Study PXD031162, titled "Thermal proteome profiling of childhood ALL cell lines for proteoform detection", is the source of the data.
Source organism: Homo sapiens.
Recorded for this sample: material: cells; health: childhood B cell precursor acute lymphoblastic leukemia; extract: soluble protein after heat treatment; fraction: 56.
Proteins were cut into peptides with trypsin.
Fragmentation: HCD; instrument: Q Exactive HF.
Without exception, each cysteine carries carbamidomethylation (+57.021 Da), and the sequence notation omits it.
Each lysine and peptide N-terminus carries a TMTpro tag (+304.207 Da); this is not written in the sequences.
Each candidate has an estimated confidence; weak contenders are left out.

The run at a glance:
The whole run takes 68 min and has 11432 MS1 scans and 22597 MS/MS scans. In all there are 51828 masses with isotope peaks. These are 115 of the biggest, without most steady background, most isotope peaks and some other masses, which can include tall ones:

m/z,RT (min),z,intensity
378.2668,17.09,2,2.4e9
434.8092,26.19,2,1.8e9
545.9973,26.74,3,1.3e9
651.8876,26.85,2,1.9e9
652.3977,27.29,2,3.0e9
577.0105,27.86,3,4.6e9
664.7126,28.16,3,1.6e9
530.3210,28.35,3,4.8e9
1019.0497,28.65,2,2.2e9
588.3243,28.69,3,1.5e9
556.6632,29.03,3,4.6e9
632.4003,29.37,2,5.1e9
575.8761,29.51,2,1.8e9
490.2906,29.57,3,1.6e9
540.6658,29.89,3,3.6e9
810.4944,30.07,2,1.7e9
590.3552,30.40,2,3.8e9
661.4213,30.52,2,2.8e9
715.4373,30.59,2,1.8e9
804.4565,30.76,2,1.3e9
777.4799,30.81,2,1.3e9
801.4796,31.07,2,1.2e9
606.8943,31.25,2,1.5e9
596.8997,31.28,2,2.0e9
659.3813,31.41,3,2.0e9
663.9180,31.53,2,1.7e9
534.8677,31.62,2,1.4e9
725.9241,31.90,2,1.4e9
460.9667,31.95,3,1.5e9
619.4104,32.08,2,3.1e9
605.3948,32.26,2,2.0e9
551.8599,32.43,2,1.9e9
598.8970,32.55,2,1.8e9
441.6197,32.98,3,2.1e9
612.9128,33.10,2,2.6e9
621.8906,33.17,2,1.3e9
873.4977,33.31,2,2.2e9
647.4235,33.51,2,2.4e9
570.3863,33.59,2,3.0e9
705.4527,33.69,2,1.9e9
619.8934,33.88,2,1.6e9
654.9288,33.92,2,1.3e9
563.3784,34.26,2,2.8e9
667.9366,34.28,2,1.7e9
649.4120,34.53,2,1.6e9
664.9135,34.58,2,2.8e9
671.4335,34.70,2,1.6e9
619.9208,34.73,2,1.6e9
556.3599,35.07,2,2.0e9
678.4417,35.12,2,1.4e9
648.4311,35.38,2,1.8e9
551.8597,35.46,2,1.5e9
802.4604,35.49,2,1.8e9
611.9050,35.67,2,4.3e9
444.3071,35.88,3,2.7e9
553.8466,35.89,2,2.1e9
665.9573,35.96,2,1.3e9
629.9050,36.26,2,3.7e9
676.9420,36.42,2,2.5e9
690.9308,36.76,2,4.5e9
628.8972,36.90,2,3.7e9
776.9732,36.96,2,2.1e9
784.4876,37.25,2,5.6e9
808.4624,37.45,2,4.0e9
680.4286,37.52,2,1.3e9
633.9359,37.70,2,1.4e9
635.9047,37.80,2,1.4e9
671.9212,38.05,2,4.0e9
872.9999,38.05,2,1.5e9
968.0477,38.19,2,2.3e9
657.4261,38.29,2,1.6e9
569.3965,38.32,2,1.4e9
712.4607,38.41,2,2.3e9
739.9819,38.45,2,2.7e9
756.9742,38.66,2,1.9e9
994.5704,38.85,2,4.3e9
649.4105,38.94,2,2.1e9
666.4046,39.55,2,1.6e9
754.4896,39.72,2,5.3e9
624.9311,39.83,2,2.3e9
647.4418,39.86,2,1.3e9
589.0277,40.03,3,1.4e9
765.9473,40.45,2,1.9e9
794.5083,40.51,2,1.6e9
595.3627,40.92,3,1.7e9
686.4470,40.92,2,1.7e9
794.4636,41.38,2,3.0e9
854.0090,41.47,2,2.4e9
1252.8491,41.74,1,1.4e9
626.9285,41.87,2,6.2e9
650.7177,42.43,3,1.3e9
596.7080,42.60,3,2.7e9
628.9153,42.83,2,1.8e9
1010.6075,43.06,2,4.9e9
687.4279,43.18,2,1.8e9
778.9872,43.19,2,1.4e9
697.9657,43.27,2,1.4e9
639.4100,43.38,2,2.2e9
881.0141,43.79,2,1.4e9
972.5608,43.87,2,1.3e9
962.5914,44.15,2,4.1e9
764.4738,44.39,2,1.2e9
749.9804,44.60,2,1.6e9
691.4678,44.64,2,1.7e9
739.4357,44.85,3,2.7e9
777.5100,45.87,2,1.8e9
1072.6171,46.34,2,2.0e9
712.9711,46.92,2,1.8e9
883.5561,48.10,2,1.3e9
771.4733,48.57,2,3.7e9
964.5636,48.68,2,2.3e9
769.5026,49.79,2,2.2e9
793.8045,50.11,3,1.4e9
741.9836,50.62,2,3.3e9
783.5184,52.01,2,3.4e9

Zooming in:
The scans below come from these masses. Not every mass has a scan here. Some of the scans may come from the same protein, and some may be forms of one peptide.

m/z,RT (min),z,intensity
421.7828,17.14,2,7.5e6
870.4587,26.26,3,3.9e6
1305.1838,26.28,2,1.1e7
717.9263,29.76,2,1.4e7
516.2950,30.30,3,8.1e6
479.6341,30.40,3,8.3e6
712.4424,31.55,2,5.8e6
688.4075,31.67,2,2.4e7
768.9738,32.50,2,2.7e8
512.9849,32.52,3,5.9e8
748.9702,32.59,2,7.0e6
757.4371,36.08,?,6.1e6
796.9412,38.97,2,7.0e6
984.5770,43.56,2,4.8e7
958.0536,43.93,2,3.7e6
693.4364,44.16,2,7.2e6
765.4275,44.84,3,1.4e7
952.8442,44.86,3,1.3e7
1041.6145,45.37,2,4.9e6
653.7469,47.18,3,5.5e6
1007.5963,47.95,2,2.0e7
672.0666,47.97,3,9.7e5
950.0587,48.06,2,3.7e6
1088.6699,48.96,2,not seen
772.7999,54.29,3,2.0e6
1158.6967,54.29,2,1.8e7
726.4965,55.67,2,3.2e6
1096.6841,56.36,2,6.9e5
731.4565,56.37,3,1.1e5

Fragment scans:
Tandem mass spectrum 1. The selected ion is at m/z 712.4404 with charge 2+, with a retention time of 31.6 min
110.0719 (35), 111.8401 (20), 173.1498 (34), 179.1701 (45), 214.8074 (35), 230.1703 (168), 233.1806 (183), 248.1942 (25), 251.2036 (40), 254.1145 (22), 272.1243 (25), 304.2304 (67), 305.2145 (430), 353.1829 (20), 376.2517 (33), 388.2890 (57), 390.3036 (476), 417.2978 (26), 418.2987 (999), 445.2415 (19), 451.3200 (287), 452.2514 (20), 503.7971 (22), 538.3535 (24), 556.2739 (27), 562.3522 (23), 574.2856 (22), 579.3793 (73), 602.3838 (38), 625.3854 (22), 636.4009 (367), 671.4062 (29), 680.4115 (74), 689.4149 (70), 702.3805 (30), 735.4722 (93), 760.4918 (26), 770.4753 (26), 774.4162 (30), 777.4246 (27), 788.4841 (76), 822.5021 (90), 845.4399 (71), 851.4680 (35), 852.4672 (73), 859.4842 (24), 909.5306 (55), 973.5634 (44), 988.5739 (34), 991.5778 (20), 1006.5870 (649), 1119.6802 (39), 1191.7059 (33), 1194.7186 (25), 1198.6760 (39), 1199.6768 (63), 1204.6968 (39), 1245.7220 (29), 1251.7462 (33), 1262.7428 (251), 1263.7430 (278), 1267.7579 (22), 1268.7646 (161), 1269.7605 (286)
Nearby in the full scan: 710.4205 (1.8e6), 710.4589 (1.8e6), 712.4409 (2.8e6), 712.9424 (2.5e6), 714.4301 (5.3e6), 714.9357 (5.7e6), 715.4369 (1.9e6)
Candidates:
#1 LPSSVGQK - firm, 99%
From: DNA methyltransferase 1-associated protein 1 (DMAP1, Q9NPF5)
Peaks accounted for:
int. PSS-H2O	254.1145
int. PSS	272.1243
intact tag	305.2145
a1	390.3036
b1	418.2987
y1	451.3200
y7++	503.7971
int. PSSVGQ	556.2739
y2-NH3	562.3522
y2	579.3793
b3	602.3838
y3	636.4009
b4-H2O	671.4062
b4	689.4149
y4	735.4722
a5	760.4918
b5-H2O	770.4753
b5	788.4841
y5	822.5021
y6	909.5306
b7	973.5634
y7-H2O	988.5739
y7	1006.5870

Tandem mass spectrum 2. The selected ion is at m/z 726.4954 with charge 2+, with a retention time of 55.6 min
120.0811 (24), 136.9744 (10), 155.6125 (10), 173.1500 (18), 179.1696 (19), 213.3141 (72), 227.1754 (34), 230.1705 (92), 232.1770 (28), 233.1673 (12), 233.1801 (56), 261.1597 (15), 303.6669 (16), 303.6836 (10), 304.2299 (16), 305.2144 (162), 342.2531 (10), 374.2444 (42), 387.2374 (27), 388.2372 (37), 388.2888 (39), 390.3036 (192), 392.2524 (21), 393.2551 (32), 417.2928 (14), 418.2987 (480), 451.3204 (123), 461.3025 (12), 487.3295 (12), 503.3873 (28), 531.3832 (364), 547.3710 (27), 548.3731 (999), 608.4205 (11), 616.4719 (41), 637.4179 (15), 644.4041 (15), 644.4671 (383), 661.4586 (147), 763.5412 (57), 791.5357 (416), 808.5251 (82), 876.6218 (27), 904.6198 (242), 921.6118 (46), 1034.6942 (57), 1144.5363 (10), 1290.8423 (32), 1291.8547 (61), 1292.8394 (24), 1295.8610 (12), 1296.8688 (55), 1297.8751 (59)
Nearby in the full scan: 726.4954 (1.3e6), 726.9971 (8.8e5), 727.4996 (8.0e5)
Candidates:
#1 ILLFLPK - firm, 99%
From: Protein disulfide-isomerase (P4HB, P07237)
Peaks accounted for:
imm(F)	120.0811
int. LL	227.1754
int. LF-CO	233.1673
int. LF	261.1597
intact tag	305.2144
int. LLF	374.2444
a1	390.3036
b1	418.2987
y1	451.3204
int. LLFL	487.3295
a2	503.3873
b2	531.3832
y2	548.3731
a3	616.4719
b3	644.4671
y3	661.4586
a4	763.5412
b4	791.5357
y4	808.5251
a5	876.6218
b5	904.6198
y5	921.6118
y6	1034.6942

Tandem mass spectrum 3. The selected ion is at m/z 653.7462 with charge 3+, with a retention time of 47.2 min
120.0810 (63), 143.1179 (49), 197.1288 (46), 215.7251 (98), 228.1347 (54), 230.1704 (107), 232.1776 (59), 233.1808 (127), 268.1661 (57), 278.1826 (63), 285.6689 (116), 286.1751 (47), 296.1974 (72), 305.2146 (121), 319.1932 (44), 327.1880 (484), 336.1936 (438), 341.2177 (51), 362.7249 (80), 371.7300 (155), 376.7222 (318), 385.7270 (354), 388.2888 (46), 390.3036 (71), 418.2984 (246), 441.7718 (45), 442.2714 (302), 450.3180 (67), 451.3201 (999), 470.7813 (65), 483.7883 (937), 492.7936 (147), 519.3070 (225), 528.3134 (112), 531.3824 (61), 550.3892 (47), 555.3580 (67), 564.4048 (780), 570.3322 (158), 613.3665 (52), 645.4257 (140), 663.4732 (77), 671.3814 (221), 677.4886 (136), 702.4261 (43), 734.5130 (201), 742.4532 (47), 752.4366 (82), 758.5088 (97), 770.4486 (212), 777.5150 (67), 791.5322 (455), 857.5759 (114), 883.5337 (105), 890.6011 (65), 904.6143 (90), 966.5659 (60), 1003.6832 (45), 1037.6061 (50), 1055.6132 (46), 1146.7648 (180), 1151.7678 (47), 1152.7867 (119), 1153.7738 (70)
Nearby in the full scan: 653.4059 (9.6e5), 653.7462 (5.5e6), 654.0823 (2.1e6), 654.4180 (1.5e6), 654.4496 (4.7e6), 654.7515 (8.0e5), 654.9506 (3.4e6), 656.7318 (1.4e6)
Candidates:
#1 HGATVLTALGGILK - firm, 99%
From: Myoglobin (MB, P02144)
Peaks accounted for:
int. LGG	228.1347
int. LTA-H2O	268.1661
b3++	285.6689
int. LTA	286.1751
intact tag	305.2146
b4-H2O++	327.1880
b4++	336.1936
int. LGGI	341.2177
b5-H2O++	376.7222
b5++	385.7270
b1	442.2714
y1	451.3201
b7-H2O++	483.7883
b7++	492.7936
b8-H2O++	519.3070
b8++	528.3134
y2	564.4048
b3	570.3322
b10++	613.3665
b4	671.3814
y3	677.4886
y4	734.5130
a5	742.4532
b5-H2O	752.4366
b5	770.4486
y5	791.5322
b6	883.5337
y6	904.6143
b7-H2O	966.5659
b8-H2O	1037.6061
b8	1055.6132

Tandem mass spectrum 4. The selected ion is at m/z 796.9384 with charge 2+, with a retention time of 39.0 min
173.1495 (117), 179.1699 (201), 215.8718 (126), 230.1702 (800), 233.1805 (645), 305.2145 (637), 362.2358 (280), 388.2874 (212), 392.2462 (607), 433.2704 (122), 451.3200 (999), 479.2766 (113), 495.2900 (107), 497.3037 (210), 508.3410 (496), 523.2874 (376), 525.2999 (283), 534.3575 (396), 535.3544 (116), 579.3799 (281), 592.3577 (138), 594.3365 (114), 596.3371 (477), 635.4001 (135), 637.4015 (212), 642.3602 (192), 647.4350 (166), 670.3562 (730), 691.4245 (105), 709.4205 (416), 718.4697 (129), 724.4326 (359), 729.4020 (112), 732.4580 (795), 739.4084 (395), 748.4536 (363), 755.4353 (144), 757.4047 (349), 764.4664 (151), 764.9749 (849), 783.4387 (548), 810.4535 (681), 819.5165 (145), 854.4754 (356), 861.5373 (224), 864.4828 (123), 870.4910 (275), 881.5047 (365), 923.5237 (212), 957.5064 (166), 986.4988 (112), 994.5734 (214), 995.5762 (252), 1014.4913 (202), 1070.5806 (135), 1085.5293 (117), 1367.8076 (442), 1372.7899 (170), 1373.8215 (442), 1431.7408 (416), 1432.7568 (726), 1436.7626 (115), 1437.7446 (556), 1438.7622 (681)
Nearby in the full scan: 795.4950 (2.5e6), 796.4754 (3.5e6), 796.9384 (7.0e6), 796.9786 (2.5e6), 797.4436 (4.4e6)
Candidates:
#1 SMFIACAGK - good, 90%
From: DNA polymerase alpha catalytic subunit (POLA1, P09884)
Peaks accounted for:
intact tag	305.2145
b1	392.2462
y1	451.3200
a2	495.2900
y2	508.3410
b2	523.2874
y3	579.3799
a3	642.3602
b3	670.3562
y4	739.4084
b4	783.4387
y5	810.4535
b5	854.4754
y6	923.5237

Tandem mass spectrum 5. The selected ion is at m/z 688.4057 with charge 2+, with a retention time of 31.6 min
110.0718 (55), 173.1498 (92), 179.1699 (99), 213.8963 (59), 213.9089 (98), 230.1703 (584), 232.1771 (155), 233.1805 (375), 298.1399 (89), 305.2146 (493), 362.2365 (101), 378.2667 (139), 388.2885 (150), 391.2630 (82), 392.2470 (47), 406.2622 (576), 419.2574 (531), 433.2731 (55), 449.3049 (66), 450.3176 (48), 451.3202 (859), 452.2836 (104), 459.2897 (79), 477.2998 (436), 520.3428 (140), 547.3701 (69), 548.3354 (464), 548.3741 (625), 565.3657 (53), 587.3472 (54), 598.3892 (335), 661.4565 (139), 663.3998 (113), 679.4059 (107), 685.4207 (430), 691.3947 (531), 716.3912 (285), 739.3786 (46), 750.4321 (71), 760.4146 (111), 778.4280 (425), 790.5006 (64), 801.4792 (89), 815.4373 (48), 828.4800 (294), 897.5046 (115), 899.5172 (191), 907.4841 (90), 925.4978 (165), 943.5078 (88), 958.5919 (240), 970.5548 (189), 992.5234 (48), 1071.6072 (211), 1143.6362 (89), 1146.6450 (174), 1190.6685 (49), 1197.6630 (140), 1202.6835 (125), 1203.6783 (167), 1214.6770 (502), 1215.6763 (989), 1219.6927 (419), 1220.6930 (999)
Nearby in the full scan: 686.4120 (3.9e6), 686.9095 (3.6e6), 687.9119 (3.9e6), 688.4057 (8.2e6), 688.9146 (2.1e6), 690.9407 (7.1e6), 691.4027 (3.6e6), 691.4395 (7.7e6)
Candidates:
#1 TAAE(me)SFK - good, 90%
From: Protein disulfide-isomerase (P4HB, P07237)
Peaks accounted for:
intact tag	305.2146
a1	378.2667
b1	406.2622
a2	449.3049
y1	451.3202
b2-H2O	459.2897
b2	477.2998
a3	520.3428
b3	548.3354
y2	598.3892
a4	663.3998
parent-H2O++	679.4059
y3	685.4207
b4	691.3947
a5	750.4321
b5-H2O	760.4146
b5	778.4280
y4	828.4800
a6	897.5046
y5	899.5172
b6-H2O	907.4841
b6	925.4978
y6	970.5548

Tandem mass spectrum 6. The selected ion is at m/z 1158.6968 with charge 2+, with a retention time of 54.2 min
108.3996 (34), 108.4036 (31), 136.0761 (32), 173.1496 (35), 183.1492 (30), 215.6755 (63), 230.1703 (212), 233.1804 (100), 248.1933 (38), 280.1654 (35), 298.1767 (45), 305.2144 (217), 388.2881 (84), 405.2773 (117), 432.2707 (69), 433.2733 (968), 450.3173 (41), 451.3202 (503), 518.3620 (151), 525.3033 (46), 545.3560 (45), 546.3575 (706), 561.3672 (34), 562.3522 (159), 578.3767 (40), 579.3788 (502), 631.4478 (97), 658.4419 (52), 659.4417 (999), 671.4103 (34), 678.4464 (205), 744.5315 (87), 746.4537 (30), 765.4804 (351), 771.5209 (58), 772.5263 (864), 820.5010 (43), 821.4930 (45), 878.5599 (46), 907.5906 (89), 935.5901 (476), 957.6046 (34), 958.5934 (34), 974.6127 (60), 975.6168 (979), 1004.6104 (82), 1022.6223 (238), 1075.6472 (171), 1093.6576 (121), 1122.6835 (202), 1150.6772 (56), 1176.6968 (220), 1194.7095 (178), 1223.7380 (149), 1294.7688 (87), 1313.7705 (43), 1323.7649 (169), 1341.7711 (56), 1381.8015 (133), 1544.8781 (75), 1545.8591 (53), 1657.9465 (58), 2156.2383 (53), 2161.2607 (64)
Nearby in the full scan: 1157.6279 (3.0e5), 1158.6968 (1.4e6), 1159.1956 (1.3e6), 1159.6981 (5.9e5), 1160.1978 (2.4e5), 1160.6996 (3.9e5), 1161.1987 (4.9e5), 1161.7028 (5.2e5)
Candidates:
#1 QILLYSATFPLSVQK - firm, 99%
From: Probable ATP-dependent RNA helicase DDX6 (DDX6, P26196)
Peaks accounted for:
imm(Y)	136.0761
int. PLS-H2O	280.1654
int. PLS	298.1767
intact tag	305.2144
a1	405.2773
b1	433.2733
y1	451.3202
a2	518.3620
int. PLSVQ	525.3033
b2	546.3575
y2-H2O	561.3672
y2-NH3	562.3522
y2	579.3788
a3	631.4478
b3	659.4417
y3	678.4464
a4	744.5315
y4	765.4804
b4	772.5263
y5	878.5599
a5	907.5906
b5	935.5901
y6-H2O	957.6046
y6-NH3	958.5934
y6	975.6168
b6-H2O	1004.6104
b6	1022.6223
b7-H2O	1075.6472
b7	1093.6576
y7	1122.6835
b8-H2O	1176.6968
b8	1194.7095
y8	1223.7380
y9	1294.7688
b9-H2O	1323.7649
b9	1341.7711
y10	1381.8015
y11	1544.8781
y12	1657.9465

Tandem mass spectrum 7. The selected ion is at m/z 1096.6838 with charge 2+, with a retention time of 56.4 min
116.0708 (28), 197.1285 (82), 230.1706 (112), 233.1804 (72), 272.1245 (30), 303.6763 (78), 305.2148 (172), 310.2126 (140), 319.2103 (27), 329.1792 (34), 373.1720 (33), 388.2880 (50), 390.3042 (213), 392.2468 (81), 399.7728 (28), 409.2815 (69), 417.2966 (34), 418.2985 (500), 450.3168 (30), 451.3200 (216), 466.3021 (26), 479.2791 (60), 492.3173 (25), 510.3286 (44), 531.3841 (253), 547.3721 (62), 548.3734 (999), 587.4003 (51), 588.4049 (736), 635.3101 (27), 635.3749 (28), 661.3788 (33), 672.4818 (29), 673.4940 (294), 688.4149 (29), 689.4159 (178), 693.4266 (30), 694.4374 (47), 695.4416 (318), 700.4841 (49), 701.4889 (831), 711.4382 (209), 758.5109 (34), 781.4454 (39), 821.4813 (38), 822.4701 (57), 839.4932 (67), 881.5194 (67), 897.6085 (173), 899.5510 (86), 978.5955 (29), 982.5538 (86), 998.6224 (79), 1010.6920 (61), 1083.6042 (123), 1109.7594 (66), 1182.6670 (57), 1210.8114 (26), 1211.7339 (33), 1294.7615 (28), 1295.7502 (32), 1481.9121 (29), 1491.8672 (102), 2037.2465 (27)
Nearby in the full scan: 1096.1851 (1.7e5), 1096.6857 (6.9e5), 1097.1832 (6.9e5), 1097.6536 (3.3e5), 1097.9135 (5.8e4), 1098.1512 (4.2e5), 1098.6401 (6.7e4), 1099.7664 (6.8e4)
Candidates:
#1 ILGIPVIVTE(me)QYPK - good, 90%
From: Isochorismatase domain-containing protein 1 (ISOC1, Q96CN7)
Peaks accounted for:
int. PV	197.1285
int. E(me)Q	272.1245
intact tag	305.2148
int. IPV	310.2126
int. TE(me)Q	373.1720
a1	390.3042
int. PVIV	409.2815
b1	418.2985
y1	451.3200
int. PVIVT	510.3286
b2	531.3841
y2	548.3734
b3	588.4049
a4	673.4940
y3-H2O	693.4266
b4	701.4889
y3	711.4382
y4-H2O	821.4813
y4-NH3	822.4701
y4	839.4932
b6	897.6085
y5	982.5538
b7	1010.6920
y6	1083.6042
b8	1109.7594
y7	1182.6670
b9	1210.8114
y8	1295.7502
b11	1481.9121
y10	1491.8672

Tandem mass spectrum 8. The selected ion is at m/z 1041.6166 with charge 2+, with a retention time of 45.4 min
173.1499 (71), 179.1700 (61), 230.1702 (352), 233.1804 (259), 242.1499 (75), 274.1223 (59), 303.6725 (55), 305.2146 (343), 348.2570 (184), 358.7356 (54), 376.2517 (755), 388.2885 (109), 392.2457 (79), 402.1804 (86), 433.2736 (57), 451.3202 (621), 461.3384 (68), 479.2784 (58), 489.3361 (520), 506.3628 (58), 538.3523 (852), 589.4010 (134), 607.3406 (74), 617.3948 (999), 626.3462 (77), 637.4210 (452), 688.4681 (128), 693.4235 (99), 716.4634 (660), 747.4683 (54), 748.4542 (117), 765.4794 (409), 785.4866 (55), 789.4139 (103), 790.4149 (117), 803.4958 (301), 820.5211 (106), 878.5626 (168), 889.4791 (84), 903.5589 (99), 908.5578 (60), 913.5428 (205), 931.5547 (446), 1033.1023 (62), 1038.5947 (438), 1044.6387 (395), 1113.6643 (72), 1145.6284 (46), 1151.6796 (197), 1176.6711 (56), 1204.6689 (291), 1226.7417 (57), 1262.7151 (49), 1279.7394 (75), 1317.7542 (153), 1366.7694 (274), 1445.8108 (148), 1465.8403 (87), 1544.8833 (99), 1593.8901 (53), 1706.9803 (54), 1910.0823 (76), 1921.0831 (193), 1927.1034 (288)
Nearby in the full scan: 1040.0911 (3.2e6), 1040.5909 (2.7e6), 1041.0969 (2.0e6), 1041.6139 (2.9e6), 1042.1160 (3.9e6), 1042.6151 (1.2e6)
Candidates:
#1 ALQVSQICIQVSK - firm, 99%
From: Probable ATP-dependent RNA helicase DDX6 (DDX6, P26196)
Peaks accounted for:
int. LQ	242.1499
int. IC	274.1223
intact tag	305.2146
a1	348.2570
b1	376.2517
int. QIC	402.1804
y1	451.3202
a2	461.3384
b2	489.3361
y2	538.3523
a3	589.4010
b3	617.3948
y3	637.4210
a4	688.4681
b4	716.4634
y4-H2O	747.4683
y4-NH3	748.4542
y4	765.4794
b5-H2O	785.4866
b5	803.4958
y5	878.5626
a6	903.5589
b6-H2O	913.5428
b6	931.5547
parent-NH3++	1033.1023
y6	1038.5947
b7	1044.6387
y7	1151.6796
a8	1176.6711
b8	1204.6689
y8-NH3	1262.7151
y8	1279.7394
b9	1317.7542
y9	1366.7694
b10	1445.8108
y10	1465.8403
b11	1544.8833
y11	1593.8901
y12	1706.9803

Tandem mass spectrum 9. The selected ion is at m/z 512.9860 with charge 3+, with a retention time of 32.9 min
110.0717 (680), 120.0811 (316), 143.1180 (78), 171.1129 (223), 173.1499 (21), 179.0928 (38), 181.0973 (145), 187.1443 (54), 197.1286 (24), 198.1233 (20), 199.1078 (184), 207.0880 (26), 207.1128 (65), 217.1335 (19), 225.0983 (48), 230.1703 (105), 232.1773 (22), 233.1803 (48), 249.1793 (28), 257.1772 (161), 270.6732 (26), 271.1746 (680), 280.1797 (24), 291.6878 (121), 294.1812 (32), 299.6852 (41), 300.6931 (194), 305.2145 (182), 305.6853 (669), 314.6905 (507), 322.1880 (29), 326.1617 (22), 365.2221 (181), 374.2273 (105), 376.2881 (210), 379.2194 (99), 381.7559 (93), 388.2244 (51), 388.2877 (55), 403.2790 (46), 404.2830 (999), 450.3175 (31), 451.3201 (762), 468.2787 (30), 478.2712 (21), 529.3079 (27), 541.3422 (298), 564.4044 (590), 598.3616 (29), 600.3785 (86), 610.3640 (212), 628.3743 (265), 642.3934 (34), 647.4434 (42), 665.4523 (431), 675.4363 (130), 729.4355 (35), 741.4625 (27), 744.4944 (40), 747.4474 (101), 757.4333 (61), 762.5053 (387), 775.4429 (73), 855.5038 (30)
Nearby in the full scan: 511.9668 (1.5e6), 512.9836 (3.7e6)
Candidates:
#1 VHSFPTLK - firm, 99%
From: Protein disulfide-isomerase (P4HB, P07237)
Peaks accounted for:
imm(H)	110.0717
imm(F)	120.0811
int. PT-CO	171.1129
int. PT-H2O	181.0973
int. PT	199.1078
int. HS-H2O	207.0880
int. HS	225.0983
b2++	271.1746
intact tag	305.2145
b3-H2O++	305.6853
b3++	314.6905
a1	376.2881
b4-H2O++	379.2194
y4++	381.7559
b4++	388.2244
b1	404.2830
y1	451.3201
b6-H2O++	478.2712
b2	541.3422
y2	564.4044
a3	600.3785
b3-H2O	610.3640
b3	628.3743
y3-H2O	647.4434
y3	665.4523
y4-H2O	744.4944
a4	747.4474
b4-H2O	757.4333
y4	762.5053
b4	775.4429

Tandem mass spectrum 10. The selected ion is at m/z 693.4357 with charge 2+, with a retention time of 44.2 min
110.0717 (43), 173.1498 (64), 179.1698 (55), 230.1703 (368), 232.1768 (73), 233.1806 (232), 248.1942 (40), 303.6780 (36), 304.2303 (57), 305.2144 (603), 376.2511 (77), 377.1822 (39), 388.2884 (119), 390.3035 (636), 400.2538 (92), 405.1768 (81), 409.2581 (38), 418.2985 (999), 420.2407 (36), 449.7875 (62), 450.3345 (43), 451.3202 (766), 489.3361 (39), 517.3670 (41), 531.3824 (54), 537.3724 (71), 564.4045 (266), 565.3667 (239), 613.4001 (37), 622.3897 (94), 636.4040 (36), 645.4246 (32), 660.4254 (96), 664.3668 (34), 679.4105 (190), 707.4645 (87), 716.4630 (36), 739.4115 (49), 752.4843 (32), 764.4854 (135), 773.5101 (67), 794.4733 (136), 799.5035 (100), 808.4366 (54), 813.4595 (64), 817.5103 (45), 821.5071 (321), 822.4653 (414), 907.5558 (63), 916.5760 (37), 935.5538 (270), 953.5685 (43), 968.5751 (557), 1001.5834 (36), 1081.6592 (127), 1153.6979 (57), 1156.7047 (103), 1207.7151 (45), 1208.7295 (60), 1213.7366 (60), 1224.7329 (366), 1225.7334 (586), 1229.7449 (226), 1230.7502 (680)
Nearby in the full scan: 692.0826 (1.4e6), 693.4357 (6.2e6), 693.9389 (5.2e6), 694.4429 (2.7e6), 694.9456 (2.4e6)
Candidates:
#1 IFGGE(me)IK - good, 90%
From: Protein disulfide-isomerase (P4HB, P07237)
Peaks accounted for:
intact tag	305.2144
a1	390.3035
int. FGGE(me)	405.1768
b1	418.2985
y1	451.3202
a2	537.3724
y2	564.4045
b2	565.3667
b3	622.3897
b4	679.4105
y3	707.4645
y4	764.4854
a5	794.4733
y5	821.5071
b5	822.4653
a6	907.5558
b6	935.5538
y6	968.5751

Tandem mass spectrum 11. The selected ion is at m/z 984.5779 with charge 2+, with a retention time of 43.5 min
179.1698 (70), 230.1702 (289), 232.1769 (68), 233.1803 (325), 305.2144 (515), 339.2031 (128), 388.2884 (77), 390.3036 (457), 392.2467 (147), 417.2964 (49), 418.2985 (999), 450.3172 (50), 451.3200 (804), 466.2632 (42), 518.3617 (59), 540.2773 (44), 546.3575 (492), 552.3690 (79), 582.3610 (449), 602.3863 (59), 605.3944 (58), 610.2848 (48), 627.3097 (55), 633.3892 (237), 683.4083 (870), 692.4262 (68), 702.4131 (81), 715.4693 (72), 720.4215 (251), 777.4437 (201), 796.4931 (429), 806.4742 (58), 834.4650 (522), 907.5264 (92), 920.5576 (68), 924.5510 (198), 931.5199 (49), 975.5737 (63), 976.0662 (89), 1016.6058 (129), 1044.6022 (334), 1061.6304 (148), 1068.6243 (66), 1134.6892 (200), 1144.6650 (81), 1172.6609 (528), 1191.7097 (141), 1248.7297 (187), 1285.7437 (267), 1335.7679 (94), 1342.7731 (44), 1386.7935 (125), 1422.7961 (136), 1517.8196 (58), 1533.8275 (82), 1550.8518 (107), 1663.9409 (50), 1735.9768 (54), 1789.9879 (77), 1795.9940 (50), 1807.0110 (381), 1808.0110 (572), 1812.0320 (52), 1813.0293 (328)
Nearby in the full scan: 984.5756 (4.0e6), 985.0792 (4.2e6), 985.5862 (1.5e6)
Candidates:
#1 IQSSGGPLQITMK - firm, 99%
From: Phosphopantothenate--cysteine ligase (PPCS, Q9HAB8)
Peaks accounted for:
intact tag	305.2144
int. PLQ	339.2031
a1	390.3036
b1	418.2985
y1	451.3200
a2	518.3617
b2	546.3575
y2	582.3610
a3	605.3944
b3	633.3892
y3	683.4083
a4	692.4262
b4-H2O	702.4131
b4	720.4215
b5	777.4437
y4	796.4931
a6	806.4742
b6	834.4650
y5-NH3	907.5264
y5	924.5510
b7	931.5199
parent-H2O++	975.5737
parent-NH3++	976.0662
a8	1016.6058
b8	1044.6022
y7	1134.6892
a9	1144.6650
b9	1172.6609
y8	1191.7097
y9	1248.7297
b10	1285.7437
y10	1335.7679
b11	1386.7935
y11	1422.7961
b12	1517.8196
y12-NH3	1533.8275
y12	1550.8518

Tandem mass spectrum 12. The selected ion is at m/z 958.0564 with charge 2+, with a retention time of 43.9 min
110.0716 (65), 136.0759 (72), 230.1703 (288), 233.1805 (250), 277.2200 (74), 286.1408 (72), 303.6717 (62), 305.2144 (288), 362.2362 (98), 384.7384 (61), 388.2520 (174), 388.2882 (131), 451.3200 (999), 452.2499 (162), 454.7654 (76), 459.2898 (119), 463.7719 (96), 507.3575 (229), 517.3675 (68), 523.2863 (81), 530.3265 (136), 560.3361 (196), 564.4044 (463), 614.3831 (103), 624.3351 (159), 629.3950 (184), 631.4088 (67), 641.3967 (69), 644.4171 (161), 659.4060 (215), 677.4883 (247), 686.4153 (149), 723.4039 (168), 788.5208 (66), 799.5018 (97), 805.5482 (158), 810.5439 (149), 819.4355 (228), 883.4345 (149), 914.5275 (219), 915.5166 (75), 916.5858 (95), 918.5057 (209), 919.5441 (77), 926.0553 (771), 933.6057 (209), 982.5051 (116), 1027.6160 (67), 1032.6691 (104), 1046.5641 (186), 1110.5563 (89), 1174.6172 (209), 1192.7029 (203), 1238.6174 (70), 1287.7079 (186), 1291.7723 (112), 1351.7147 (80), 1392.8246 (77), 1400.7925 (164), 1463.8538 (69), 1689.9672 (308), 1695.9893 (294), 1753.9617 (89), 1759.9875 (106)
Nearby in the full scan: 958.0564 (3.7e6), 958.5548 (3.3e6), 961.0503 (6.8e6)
Candidates:
#1 M(ox)ATVCVQQLLK - firm, 99%
From: Huntingtin (HTT, P42858)
Peaks accounted for:
intact tag	305.2144
y1	451.3200
b1	452.2499
b2-CH4SO	459.2898
b2	523.2863
b3-CH4SO	560.3361
y2	564.4044
b3	624.3351
b4-CH4SO	659.4060
y3	677.4883
b4	723.4039
y4-NH3	788.5208
y4	805.5482
b5-CH4SO	819.4355
b5	883.4345
y5-NH3	916.5858
b6-CH4SO	918.5057
parent-CH4SO++	926.0553
y5	933.6057
b6	982.5051
y6	1032.6691
b7-CH4SO	1046.5641
b7	1110.5563
b8-CH4SO	1174.6172
y7	1192.7029
b8	1238.6174
b9-CH4SO	1287.7079
y8	1291.7723
b9	1351.7147
y9	1392.8246
b10-CH4SO	1400.7925
y10	1463.8538

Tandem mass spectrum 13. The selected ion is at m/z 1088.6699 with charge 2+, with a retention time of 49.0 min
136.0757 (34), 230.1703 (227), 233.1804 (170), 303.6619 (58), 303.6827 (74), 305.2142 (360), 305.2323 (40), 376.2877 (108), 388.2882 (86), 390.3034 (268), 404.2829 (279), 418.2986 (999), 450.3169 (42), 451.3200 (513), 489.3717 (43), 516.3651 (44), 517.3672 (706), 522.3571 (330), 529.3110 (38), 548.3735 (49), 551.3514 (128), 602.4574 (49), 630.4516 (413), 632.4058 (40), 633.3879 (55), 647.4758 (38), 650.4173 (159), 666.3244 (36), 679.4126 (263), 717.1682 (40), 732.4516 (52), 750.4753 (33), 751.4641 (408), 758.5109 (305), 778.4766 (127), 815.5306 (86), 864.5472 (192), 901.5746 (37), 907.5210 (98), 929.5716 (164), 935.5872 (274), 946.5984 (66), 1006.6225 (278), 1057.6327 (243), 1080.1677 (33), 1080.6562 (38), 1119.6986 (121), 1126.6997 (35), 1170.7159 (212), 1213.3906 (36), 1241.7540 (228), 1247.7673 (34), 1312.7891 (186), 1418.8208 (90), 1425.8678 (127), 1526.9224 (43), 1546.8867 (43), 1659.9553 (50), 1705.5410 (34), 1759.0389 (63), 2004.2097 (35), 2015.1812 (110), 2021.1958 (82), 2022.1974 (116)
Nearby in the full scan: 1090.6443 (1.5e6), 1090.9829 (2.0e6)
Candidates:
#1 IVLQGNQLAALTQAK - firm, 99%
From: Chromodomain-helicase-DNA-binding protein 8 (CHD8, Q9HCK8)
Peaks accounted for:
intact tag	305.2142
a1	390.3034
b1	418.2986
y1	451.3200
a2	489.3717
b2	517.3672
y2	522.3571
y8-H2O++	551.3514
a3	602.4574
b3	630.4516
y3-H2O	632.4058
y3-NH3	633.3879
y3	650.4173
y4	751.4641
b4	758.5109
b5	815.5306
y5	864.5472
a6	901.5746
b6	929.5716
y6	935.5872
y7	1006.6225
b7	1057.6327
y8	1119.6986
b8	1170.7159
b9	1241.7540
y9	1247.7673
b10	1312.7891
y11	1418.8208
b11	1425.8678
b12	1526.9224
y12	1546.8867
y14	1759.0389

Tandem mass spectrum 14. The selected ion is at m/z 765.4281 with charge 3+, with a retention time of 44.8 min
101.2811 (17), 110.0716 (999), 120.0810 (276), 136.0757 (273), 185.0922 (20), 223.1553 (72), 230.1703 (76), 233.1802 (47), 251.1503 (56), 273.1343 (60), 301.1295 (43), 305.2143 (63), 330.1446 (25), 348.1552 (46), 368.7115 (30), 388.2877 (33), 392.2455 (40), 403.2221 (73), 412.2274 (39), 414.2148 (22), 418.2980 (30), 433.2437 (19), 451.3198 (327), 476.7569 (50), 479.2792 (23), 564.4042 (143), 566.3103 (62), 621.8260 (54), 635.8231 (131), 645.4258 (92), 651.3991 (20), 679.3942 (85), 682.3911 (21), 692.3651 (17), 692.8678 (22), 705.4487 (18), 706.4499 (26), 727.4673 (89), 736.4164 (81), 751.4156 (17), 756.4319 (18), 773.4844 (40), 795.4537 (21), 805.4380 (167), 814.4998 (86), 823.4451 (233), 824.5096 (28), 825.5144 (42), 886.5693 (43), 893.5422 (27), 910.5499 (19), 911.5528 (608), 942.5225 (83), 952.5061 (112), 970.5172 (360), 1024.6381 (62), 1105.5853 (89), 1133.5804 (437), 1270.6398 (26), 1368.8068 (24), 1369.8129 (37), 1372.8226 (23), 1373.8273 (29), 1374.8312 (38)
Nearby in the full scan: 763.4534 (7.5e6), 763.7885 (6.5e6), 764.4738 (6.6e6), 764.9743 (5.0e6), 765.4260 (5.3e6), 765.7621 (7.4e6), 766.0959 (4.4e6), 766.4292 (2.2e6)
Candidates:
#1 SSSLGSFYHLPSYLK - firm, 99%
From: Huntingtin (HTT, P42858)
Peaks accounted for:
imm(H)	110.0716
imm(F)	120.0810
imm(Y)	136.0757
int. PS	185.0922
int. HL-CO	223.1553
int. HL	251.1503
int. YH-CO	273.1343
int. YH	301.1295
intact tag	305.2143
int. PSY-H2O	330.1446
int. PSY	348.1552
b1	392.2455
int. YHL	414.2148
y1	451.3198
b2	479.2792
y2	564.4042
b3	566.3103
b9++	635.8231
a4	651.3991
b4	679.3942
b10++	692.3651
b10++ 13C	692.8678
y3	727.4673
b5	736.4164
a6	795.4537
b6-H2O	805.4380
y4	814.4998
b6	823.4451
y5-H2O	893.5422
y5	911.5528
a7	942.5225
b7-H2O	952.5061
b7	970.5172
y6	1024.6381
a8	1105.5853
b8	1133.5804
b9	1270.6398

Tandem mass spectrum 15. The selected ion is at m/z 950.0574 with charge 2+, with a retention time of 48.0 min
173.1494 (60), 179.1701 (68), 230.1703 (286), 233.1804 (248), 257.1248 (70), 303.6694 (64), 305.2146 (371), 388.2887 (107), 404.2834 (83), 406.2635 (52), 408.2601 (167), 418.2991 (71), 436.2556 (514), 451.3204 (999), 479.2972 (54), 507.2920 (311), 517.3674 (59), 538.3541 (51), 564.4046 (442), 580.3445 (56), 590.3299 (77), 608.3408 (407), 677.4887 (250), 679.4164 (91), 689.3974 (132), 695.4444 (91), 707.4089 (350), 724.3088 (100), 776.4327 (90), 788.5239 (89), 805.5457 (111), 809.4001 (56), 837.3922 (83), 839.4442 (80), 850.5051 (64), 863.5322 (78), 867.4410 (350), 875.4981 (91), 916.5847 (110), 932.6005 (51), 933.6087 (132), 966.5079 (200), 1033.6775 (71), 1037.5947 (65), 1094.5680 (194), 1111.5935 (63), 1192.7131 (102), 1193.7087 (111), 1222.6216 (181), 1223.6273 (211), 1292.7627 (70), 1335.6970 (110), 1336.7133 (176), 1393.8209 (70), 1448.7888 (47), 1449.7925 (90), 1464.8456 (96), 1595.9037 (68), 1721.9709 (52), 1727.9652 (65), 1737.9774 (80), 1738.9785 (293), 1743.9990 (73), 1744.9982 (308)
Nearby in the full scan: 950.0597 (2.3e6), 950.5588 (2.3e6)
Compared with scan 12, this peptide measures about 16.00 Da lighter. Shared peaks include that scan's y1, y2, y3, y4, y5 and y7. Shifted by that mass: scan 12's b1 to 436.2556, b2 to 507.2920, b3 to 608.3408, b4 to 707.4089, b5 to 867.4410.
Candidates:
#1 MATVCVQQLLK - firm, 99%
From: Huntingtin (HTT, P42858)
Peaks accounted for:
int. QQ	257.1248
intact tag	305.2146
a1	408.2601
b1	436.2556
y1	451.3204
a2	479.2972
b2	507.2920
y2	564.4046
a3	580.3445
b3-H2O	590.3299
b3	608.3408
y3	677.4887
a4	679.4164
b4-H2O	689.3974
b4	707.4089
y4-NH3	788.5239
y4	805.5457
a5	839.4442
b5	867.4410
y5-NH3	916.5847
y5	933.6087
b6	966.5079
b7	1094.5680
y7	1192.7131
y7 13C	1193.7087
b8	1222.6216
b8 13C	1223.6273
b10	1448.7888

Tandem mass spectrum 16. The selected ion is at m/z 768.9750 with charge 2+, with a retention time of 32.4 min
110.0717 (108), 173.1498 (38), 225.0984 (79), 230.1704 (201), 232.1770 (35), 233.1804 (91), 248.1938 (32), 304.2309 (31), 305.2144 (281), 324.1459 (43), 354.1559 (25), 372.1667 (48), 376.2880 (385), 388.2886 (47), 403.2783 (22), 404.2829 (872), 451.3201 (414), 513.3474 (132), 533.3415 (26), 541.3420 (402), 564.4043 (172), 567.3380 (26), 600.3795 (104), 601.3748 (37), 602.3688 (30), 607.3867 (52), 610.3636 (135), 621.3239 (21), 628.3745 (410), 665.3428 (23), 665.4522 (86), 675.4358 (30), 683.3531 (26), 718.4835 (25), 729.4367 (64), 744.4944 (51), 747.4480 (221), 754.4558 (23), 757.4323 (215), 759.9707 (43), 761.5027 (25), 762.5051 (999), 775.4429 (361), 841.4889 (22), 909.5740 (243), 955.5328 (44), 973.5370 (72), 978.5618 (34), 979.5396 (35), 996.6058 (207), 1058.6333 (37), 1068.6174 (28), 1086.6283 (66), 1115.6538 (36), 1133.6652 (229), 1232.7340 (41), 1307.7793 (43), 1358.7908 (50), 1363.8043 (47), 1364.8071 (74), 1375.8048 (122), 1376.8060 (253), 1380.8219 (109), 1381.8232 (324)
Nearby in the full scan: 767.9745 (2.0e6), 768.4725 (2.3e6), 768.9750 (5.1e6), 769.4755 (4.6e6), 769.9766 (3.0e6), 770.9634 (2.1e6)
Same neutral mass as scan 9, at another charge and at about the same time. The peaks in common include that scan's b1, b2, b3, b4, y1, y2, y3 and y4.
Candidates:
#1 VHSFPTLK - firm, 99%
From: Protein disulfide-isomerase (P4HB, P07237)
Peaks accounted for:
imm(H)	110.0717
int. HS	225.0984
intact tag	305.2144
int. HSF-H2O	354.1559
int. HSF	372.1667
a1	376.2880
b1	404.2829
y1	451.3201
a2	513.3474
b2	541.3420
y2	564.4043
y7++	567.3380
a3	600.3795
b3-H2O	610.3636
b3	628.3745
y3	665.4522
y4-H2O	744.4944
a4	747.4480
b4-H2O	757.4323
parent-H2O++	759.9707
y4	762.5051
b4	775.4429
y5	909.5740
b6-H2O	955.5328
b6	973.5370
y6	996.6058
a7	1058.6333
b7-H2O	1068.6174
b7	1086.6283
y7-H2O	1115.6538
y7	1133.6652

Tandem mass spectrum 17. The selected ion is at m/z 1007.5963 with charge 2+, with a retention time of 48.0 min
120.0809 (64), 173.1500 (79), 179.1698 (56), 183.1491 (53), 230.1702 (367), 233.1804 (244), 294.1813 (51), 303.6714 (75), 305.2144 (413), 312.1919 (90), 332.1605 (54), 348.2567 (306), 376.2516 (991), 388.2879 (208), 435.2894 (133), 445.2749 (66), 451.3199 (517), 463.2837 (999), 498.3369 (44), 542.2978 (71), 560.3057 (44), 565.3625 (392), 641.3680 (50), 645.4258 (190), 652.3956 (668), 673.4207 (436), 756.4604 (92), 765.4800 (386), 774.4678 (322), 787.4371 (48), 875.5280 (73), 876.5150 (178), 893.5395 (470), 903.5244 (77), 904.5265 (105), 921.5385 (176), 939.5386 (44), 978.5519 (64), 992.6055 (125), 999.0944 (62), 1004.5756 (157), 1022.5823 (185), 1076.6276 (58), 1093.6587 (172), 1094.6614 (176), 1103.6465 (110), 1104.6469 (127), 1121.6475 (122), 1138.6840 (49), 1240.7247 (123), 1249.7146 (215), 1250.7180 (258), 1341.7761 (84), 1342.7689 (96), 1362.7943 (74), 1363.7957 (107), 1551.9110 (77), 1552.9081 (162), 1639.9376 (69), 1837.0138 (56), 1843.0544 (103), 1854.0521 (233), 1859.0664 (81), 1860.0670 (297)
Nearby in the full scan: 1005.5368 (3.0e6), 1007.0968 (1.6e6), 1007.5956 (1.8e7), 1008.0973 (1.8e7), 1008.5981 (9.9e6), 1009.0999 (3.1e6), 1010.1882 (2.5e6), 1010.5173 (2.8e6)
Candidates:
#1 ASPLTFTVQLSNK - firm, 99%
From: DNA polymerase alpha catalytic subunit (POLA1, P09884)
Peaks accounted for:
imm(F)	120.0809
int. PLT-H2O	294.1813
intact tag	305.2144
int. PLT	312.1919
a1	348.2567
b1	376.2516
a2	435.2894
b2-H2O	445.2749
y1	451.3199
b2	463.2837
int. PLTFT	560.3057
y2	565.3625
a4	645.4258
y3	652.3956
b4	673.4207
b5-H2O	756.4604
y4	765.4800
b5	774.4678
y5-H2O	875.5280
y5-NH3	876.5150
y5	893.5395
b6-H2O	903.5244
b6	921.5385
y6	992.6055
b7-H2O	1004.5756
b7	1022.5823
y7-NH3	1076.6276
y7	1093.6587
y7 13C	1094.6614
b8-H2O	1103.6465
b8-H2O 13C	1104.6469
b8	1121.6475
y8	1240.7247
b9	1249.7146
b9 13C	1250.7180
y9	1341.7761
y9 13C	1342.7689
b10	1362.7943
b10 13C	1363.7957
y11	1551.9110

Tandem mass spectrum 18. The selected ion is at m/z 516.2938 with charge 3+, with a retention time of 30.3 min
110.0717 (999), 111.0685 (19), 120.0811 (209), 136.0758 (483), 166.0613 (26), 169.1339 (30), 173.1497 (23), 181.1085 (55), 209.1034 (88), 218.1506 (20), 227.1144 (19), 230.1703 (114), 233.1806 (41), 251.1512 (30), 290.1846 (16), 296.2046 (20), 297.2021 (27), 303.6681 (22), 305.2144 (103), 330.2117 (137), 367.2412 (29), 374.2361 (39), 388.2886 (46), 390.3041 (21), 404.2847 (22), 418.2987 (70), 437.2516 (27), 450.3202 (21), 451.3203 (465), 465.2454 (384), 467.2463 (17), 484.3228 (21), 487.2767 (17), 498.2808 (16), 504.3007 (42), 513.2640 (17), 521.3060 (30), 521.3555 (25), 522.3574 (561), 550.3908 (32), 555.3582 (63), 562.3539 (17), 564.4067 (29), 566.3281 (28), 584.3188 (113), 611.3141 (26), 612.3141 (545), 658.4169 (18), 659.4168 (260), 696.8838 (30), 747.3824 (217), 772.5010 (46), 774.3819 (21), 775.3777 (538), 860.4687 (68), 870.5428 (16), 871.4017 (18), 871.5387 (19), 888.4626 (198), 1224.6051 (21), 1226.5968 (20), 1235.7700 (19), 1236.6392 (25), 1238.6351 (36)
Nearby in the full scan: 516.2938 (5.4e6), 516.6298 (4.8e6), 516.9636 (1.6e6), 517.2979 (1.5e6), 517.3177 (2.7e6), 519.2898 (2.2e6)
Candidates:
#1 CFYIHAK - firm, 99%
From: Probable ATP-dependent RNA helicase DDX6 (DDX6, P26196)
Peaks accounted for:
imm(H)	110.0717
imm(F)	120.0811
imm(Y)	136.0758
int. HA-CO	181.1085
int. HA	209.1034
int. IH	251.1512
intact tag	305.2144
y3++	330.2117
a1	437.2516
y1	451.3203
b1	465.2454
b5++	513.2640
y2	522.3574
a2	584.3188
b2	612.3141
y3	659.4168
a3	747.3824
y4	772.5010
b3	775.3777
a4	860.4687
b4	888.4626

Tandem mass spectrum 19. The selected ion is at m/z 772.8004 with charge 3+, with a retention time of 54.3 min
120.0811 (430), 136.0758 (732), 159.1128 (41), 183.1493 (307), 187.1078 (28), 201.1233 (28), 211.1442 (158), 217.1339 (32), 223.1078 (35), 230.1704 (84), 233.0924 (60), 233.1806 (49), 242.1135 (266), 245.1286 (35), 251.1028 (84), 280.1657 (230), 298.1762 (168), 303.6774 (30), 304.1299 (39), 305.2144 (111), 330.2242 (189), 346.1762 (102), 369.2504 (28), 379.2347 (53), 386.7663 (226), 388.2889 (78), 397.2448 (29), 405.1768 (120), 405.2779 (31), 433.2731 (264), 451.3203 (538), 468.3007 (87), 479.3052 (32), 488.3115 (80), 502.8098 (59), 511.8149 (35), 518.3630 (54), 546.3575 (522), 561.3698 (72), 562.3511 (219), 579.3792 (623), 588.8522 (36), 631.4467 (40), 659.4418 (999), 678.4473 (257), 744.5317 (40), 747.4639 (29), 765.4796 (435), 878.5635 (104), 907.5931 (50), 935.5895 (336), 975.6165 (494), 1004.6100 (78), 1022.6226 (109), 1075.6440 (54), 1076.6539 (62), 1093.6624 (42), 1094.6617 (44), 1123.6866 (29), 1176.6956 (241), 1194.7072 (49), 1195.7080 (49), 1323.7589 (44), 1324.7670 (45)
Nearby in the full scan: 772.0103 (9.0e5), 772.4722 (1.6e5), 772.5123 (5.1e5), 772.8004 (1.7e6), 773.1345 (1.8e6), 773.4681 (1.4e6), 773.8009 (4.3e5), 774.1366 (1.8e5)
Same neutral mass as scan 6, at another charge and at about the same time. Recurring here: that scan's b7, b8, y1, y2, y3, y4, y5 and y6.
Candidates:
#1 QILLYSATFPLSVQK - firm, 99%
From: Probable ATP-dependent RNA helicase DDX6 (DDX6, P26196)
Peaks accounted for:
imm(F)	120.0811
imm(Y)	136.0758
int. SV-CO	159.1128
int. PL-CO	183.1493
int. SV	187.1078
int. LS	201.1233
int. PL	211.1442
int. FP-CO	217.1339
int. YS-CO	223.1078
int. YS-H2O	233.0924
int. FP	245.1286
int. YS	251.1028
int. PLS-H2O	280.1657
int. PLS	298.1762
intact tag	305.2144
int. TFP	346.1762
int. PLSV	397.2448
a1	405.2779
b1	433.2731
y1	451.3203
y6-H2O++	479.3052
y6++	488.3115
a2	518.3630
b2	546.3575
y2-H2O	561.3698
y2-NH3	562.3511
y2	579.3792
a3	631.4467
b3	659.4418
y3	678.4473
y4-H2O	747.4639
y4	765.4796
y5	878.5635
a5	907.5931
b5	935.5895
y6	975.6165
b6-H2O	1004.6100
b6	1022.6226
b7-H2O	1075.6440
b7-H2O 13C	1076.6539
b7	1093.6624
b7 13C	1094.6617
b8-H2O	1176.6956
b8	1194.7072
b8 13C	1195.7080
b9-H2O	1323.7589
b9-H2O 13C	1324.7670

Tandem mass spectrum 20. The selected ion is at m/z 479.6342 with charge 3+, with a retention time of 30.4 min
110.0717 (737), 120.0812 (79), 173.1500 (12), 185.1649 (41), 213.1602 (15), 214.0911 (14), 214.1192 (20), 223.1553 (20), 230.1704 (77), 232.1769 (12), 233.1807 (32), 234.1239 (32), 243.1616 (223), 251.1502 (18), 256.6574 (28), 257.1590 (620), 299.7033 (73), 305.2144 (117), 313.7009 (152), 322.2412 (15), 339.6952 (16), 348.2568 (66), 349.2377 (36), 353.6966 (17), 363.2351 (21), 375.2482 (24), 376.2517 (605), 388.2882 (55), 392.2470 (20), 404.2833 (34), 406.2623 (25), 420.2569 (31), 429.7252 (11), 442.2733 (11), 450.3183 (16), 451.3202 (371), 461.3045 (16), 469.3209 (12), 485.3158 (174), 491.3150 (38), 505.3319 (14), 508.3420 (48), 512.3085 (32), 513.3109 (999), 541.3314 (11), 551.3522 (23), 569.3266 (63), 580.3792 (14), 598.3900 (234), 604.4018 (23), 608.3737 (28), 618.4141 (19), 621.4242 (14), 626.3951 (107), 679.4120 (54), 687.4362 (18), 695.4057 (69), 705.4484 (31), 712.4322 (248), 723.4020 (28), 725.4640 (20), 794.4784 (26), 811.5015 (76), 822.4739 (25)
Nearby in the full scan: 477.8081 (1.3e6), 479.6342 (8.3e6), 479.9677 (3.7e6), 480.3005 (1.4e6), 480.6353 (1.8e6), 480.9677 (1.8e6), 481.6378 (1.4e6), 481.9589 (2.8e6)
Candidates:
#1 AHLVNFK - tentative, 50%
#2 ALHVNFK - speculative, 25%
Two adjacent residues could be the other way round.
Peaks accounted for, assuming the first:
imm(H)	110.0717
imm(F)	120.0812
int. LV-CO	185.1649
int. LV	213.1602
int. VN	214.1192
int. HL-CO	223.1553
int. HL	251.1502
b2++	257.1590
intact tag	305.2144
b3++	313.7009
a1	348.2568
b4++	363.2351
b1	376.2517
b5++	420.2569
y1	451.3202
a2	485.3158
b2	513.3109
y2-H2O	580.3792
y2	598.3900
b3	626.3951
y3-NH3	695.4057
y3	712.4322
b4	725.4640
y4-NH3	794.4784
y4	811.5015
b5-NH3	822.4739

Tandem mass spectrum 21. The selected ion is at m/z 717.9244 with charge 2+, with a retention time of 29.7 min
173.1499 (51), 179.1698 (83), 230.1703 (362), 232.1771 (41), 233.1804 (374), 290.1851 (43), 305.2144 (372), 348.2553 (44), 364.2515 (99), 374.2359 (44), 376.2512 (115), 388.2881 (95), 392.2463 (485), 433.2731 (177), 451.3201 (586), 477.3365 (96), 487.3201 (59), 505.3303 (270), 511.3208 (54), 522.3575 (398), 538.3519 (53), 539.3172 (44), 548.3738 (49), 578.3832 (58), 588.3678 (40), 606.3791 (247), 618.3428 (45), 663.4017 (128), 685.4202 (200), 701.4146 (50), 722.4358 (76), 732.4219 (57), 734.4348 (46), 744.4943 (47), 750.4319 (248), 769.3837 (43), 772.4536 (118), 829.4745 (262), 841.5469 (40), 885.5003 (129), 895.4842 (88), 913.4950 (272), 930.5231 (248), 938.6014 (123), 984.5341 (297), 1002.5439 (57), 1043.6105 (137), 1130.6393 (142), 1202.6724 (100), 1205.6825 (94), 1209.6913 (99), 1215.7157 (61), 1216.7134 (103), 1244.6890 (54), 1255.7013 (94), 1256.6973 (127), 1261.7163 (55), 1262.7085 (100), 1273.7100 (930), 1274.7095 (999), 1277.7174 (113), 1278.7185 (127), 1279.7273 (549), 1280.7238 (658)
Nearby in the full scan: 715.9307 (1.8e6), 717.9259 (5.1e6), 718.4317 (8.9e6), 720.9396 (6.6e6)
Candidates:
#1 SLTGSYAK - firm, 99%
From: Centriolar coiled-coil protein of 110 kDa (CCP110, O43303)
Peaks accounted for:
intact tag	305.2144
a1	364.2515
b1	392.2463
y1	451.3201
a2	477.3365
b2-H2O	487.3201
b2	505.3303
y2	522.3575
a3	578.3832
b3-H2O	588.3678
b3	606.3791
b4	663.4017
y3	685.4202
a5	722.4358
b5-H2O	732.4219
b5	750.4319
y4	772.4536
y5	829.4745
a6	885.5003
b6-H2O	895.4842
b6	913.4950
y6	930.5231
b7	984.5341
y7	1043.6105

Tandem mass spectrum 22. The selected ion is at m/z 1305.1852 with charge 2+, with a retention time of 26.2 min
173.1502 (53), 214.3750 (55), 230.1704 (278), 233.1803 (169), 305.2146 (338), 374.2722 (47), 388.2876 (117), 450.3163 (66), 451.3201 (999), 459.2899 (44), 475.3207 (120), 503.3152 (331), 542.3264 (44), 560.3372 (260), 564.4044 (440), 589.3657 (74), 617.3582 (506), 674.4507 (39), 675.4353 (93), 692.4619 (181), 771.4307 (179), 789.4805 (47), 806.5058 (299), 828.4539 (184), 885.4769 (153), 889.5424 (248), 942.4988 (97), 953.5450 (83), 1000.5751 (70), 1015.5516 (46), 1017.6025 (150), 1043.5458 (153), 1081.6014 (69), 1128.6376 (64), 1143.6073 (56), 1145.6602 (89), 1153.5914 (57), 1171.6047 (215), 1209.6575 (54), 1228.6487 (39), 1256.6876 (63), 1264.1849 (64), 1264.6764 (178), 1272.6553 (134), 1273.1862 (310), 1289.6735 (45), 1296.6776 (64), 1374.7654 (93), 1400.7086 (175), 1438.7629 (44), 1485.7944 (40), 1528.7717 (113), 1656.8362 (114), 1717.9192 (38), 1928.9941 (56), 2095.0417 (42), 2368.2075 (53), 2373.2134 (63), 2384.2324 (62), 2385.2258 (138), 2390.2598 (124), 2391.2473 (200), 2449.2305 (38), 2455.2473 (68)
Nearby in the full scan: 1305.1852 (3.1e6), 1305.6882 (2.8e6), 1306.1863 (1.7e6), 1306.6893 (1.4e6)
Candidates:
#1 PTGGPGGGGTQTQQQM(ox)NQLK - firm, 99%
From: Probable ATP-dependent RNA helicase DDX6 (DDX6, P26196)
Peaks accounted for:
intact tag	305.2146
a1	374.2722
y1	451.3201
a2	475.3207
b2	503.3152
b3-H2O	542.3264
b3	560.3372
y2	564.4044
a4	589.3657
b4	617.3582
y3-H2O	674.4507
y3-NH3	675.4353
y3	692.4619
b6	771.4307
y4-NH3	789.4805
y4	806.5058
b7	828.4539
b8	885.4769
y5-CH4SO	889.5424
b9	942.4988
y5	953.5450
a10	1015.5516
y6-CH4SO	1017.6025
b10	1043.5458
y6	1081.6014
a11	1143.6073
y7-CH4SO	1145.6602
b11-H2O	1153.5914
b11	1171.6047
y7	1209.6575
b12	1272.6553
parent-CH4SO++	1273.1862
parent-NH3++	1296.6776
y9-CH4SO	1374.7654
b13	1400.7086
y9	1438.7629
b14	1528.7717
b15	1656.8362
y13-CH4SO	1717.9192
b19-CH4SO	2095.0417

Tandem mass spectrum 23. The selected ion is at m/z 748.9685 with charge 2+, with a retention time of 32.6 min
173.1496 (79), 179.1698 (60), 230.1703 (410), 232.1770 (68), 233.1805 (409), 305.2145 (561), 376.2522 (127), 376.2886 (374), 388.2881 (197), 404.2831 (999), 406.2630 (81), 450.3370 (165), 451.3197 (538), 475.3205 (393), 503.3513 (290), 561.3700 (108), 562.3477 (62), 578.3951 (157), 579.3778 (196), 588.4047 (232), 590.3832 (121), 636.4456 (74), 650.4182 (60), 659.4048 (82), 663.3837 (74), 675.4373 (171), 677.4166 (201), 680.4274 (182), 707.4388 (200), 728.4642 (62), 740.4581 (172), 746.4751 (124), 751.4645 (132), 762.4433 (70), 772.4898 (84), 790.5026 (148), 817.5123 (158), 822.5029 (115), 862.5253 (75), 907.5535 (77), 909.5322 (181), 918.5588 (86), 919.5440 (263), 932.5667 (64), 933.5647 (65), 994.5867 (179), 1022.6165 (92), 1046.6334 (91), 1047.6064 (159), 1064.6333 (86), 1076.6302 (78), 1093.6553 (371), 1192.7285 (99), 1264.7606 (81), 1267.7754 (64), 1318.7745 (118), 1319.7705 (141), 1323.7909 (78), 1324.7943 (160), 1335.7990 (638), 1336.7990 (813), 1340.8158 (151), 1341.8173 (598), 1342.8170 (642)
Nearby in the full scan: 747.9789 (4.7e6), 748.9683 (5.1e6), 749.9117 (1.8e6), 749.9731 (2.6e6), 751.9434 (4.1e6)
Candidates:
#1 VALSAATQK - firm, 99%
From: Centriolar coiled-coil protein of 110 kDa (CCP110, O43303)
Peaks accounted for:
intact tag	305.2145
a1	376.2886
b1	404.2831
y1	451.3197
b2	475.3205
y2-H2O	561.3700
y2-NH3	562.3477
y2	579.3778
b3	588.4047
b4	675.4373
y3	680.4274
b5-H2O	728.4642
parent-NH3++	740.4581
b5	746.4751
y4	751.4645
b6	817.5123
y5	822.5029
y6	909.5322
b7	918.5588
y7	1022.6165
y8-NH3	1076.6302
y8	1093.6553

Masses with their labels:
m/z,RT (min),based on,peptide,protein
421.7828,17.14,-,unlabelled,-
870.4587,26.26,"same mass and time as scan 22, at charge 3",PTGGPGGGGTQTQQQM(ox)NQLK,DDX6
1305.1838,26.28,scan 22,PTGGPGGGGTQTQQQM(ox)NQLK,DDX6
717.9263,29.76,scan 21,SLTGSYAK,CCP110
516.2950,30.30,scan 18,CFYIHAK,DDX6
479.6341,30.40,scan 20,AHLVNFK (only a guess),-
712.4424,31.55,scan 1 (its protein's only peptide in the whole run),LPSSVGQK,DMAP1 (rests on one peptide)
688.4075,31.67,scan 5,TAAE(me)SFK,P4HB
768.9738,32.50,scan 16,VHSFPTLK,P4HB
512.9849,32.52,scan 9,VHSFPTLK,P4HB
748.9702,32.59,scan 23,VALSAATQK,CCP110
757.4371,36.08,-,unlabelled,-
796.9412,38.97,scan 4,SMFIACAGK,POLA1
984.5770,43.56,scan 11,IQSSGGPLQITMK,PPCS
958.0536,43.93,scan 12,M(ox)ATVCVQQLLK,HTT
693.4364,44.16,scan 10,IFGGE(me)IK,P4HB
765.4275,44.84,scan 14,SSSLGSFYHLPSYLK,HTT
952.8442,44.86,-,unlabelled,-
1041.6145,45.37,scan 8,ALQVSQICIQVSK,DDX6
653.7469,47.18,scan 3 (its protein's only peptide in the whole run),HGATVLTALGGILK,MB (rests on one peptide)
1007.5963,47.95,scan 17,ASPLTFTVQLSNK,POLA1
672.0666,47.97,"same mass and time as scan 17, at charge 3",ASPLTFTVQLSNK,POLA1
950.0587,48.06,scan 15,MATVCVQQLLK,HTT
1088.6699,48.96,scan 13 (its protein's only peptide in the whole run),IVLQGNQLAALTQAK,CHD8 (rests on one peptide)
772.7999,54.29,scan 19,QILLYSATFPLSVQK,DDX6
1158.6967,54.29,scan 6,QILLYSATFPLSVQK,DDX6
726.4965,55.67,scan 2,ILLFLPK,P4HB
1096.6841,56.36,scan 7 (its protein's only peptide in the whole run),ILGIPVIVTE(me)QYPK,ISOC1 (rests on one peptide)
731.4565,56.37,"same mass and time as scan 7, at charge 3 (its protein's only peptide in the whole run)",ILGIPVIVTE(me)QYPK,ISOC1 (rests on one peptide)

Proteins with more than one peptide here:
- Scans 2, 5, 9, 10 and 16: 4 peptides of Protein disulfide-isomerase (P4HB, P07237). These scans cover residues 248-254, 257-263, 277-283 and 437-444 of its 508 residues.
- Scans 4 and 17: 2 peptides of DNA polymerase alpha catalytic subunit (POLA1, P09884). These scans cover residues 136-144 and 1317-1329 of its 1462 residues.
- Scans 6, 8, 18, 19 and 22: 4 peptides of Probable ATP-dependent RNA helicase DDX6 (DDX6, P26196). These scans cover residues 27-46, 177-189, 272-286 and 361-367 of its 483 residues.
- Scans 12, 14 and 15: 2 peptides of Huntingtin (HTT, P42858). These scans cover residues 1224-1238 and 1307-1317 of its 3142 residues.
- Scans 21 and 23: 2 peptides of Centriolar coiled-coil protein of 110 kDa (CCP110, O43303). These scans cover residues 356-363 and 909-917 of its 1012 residues.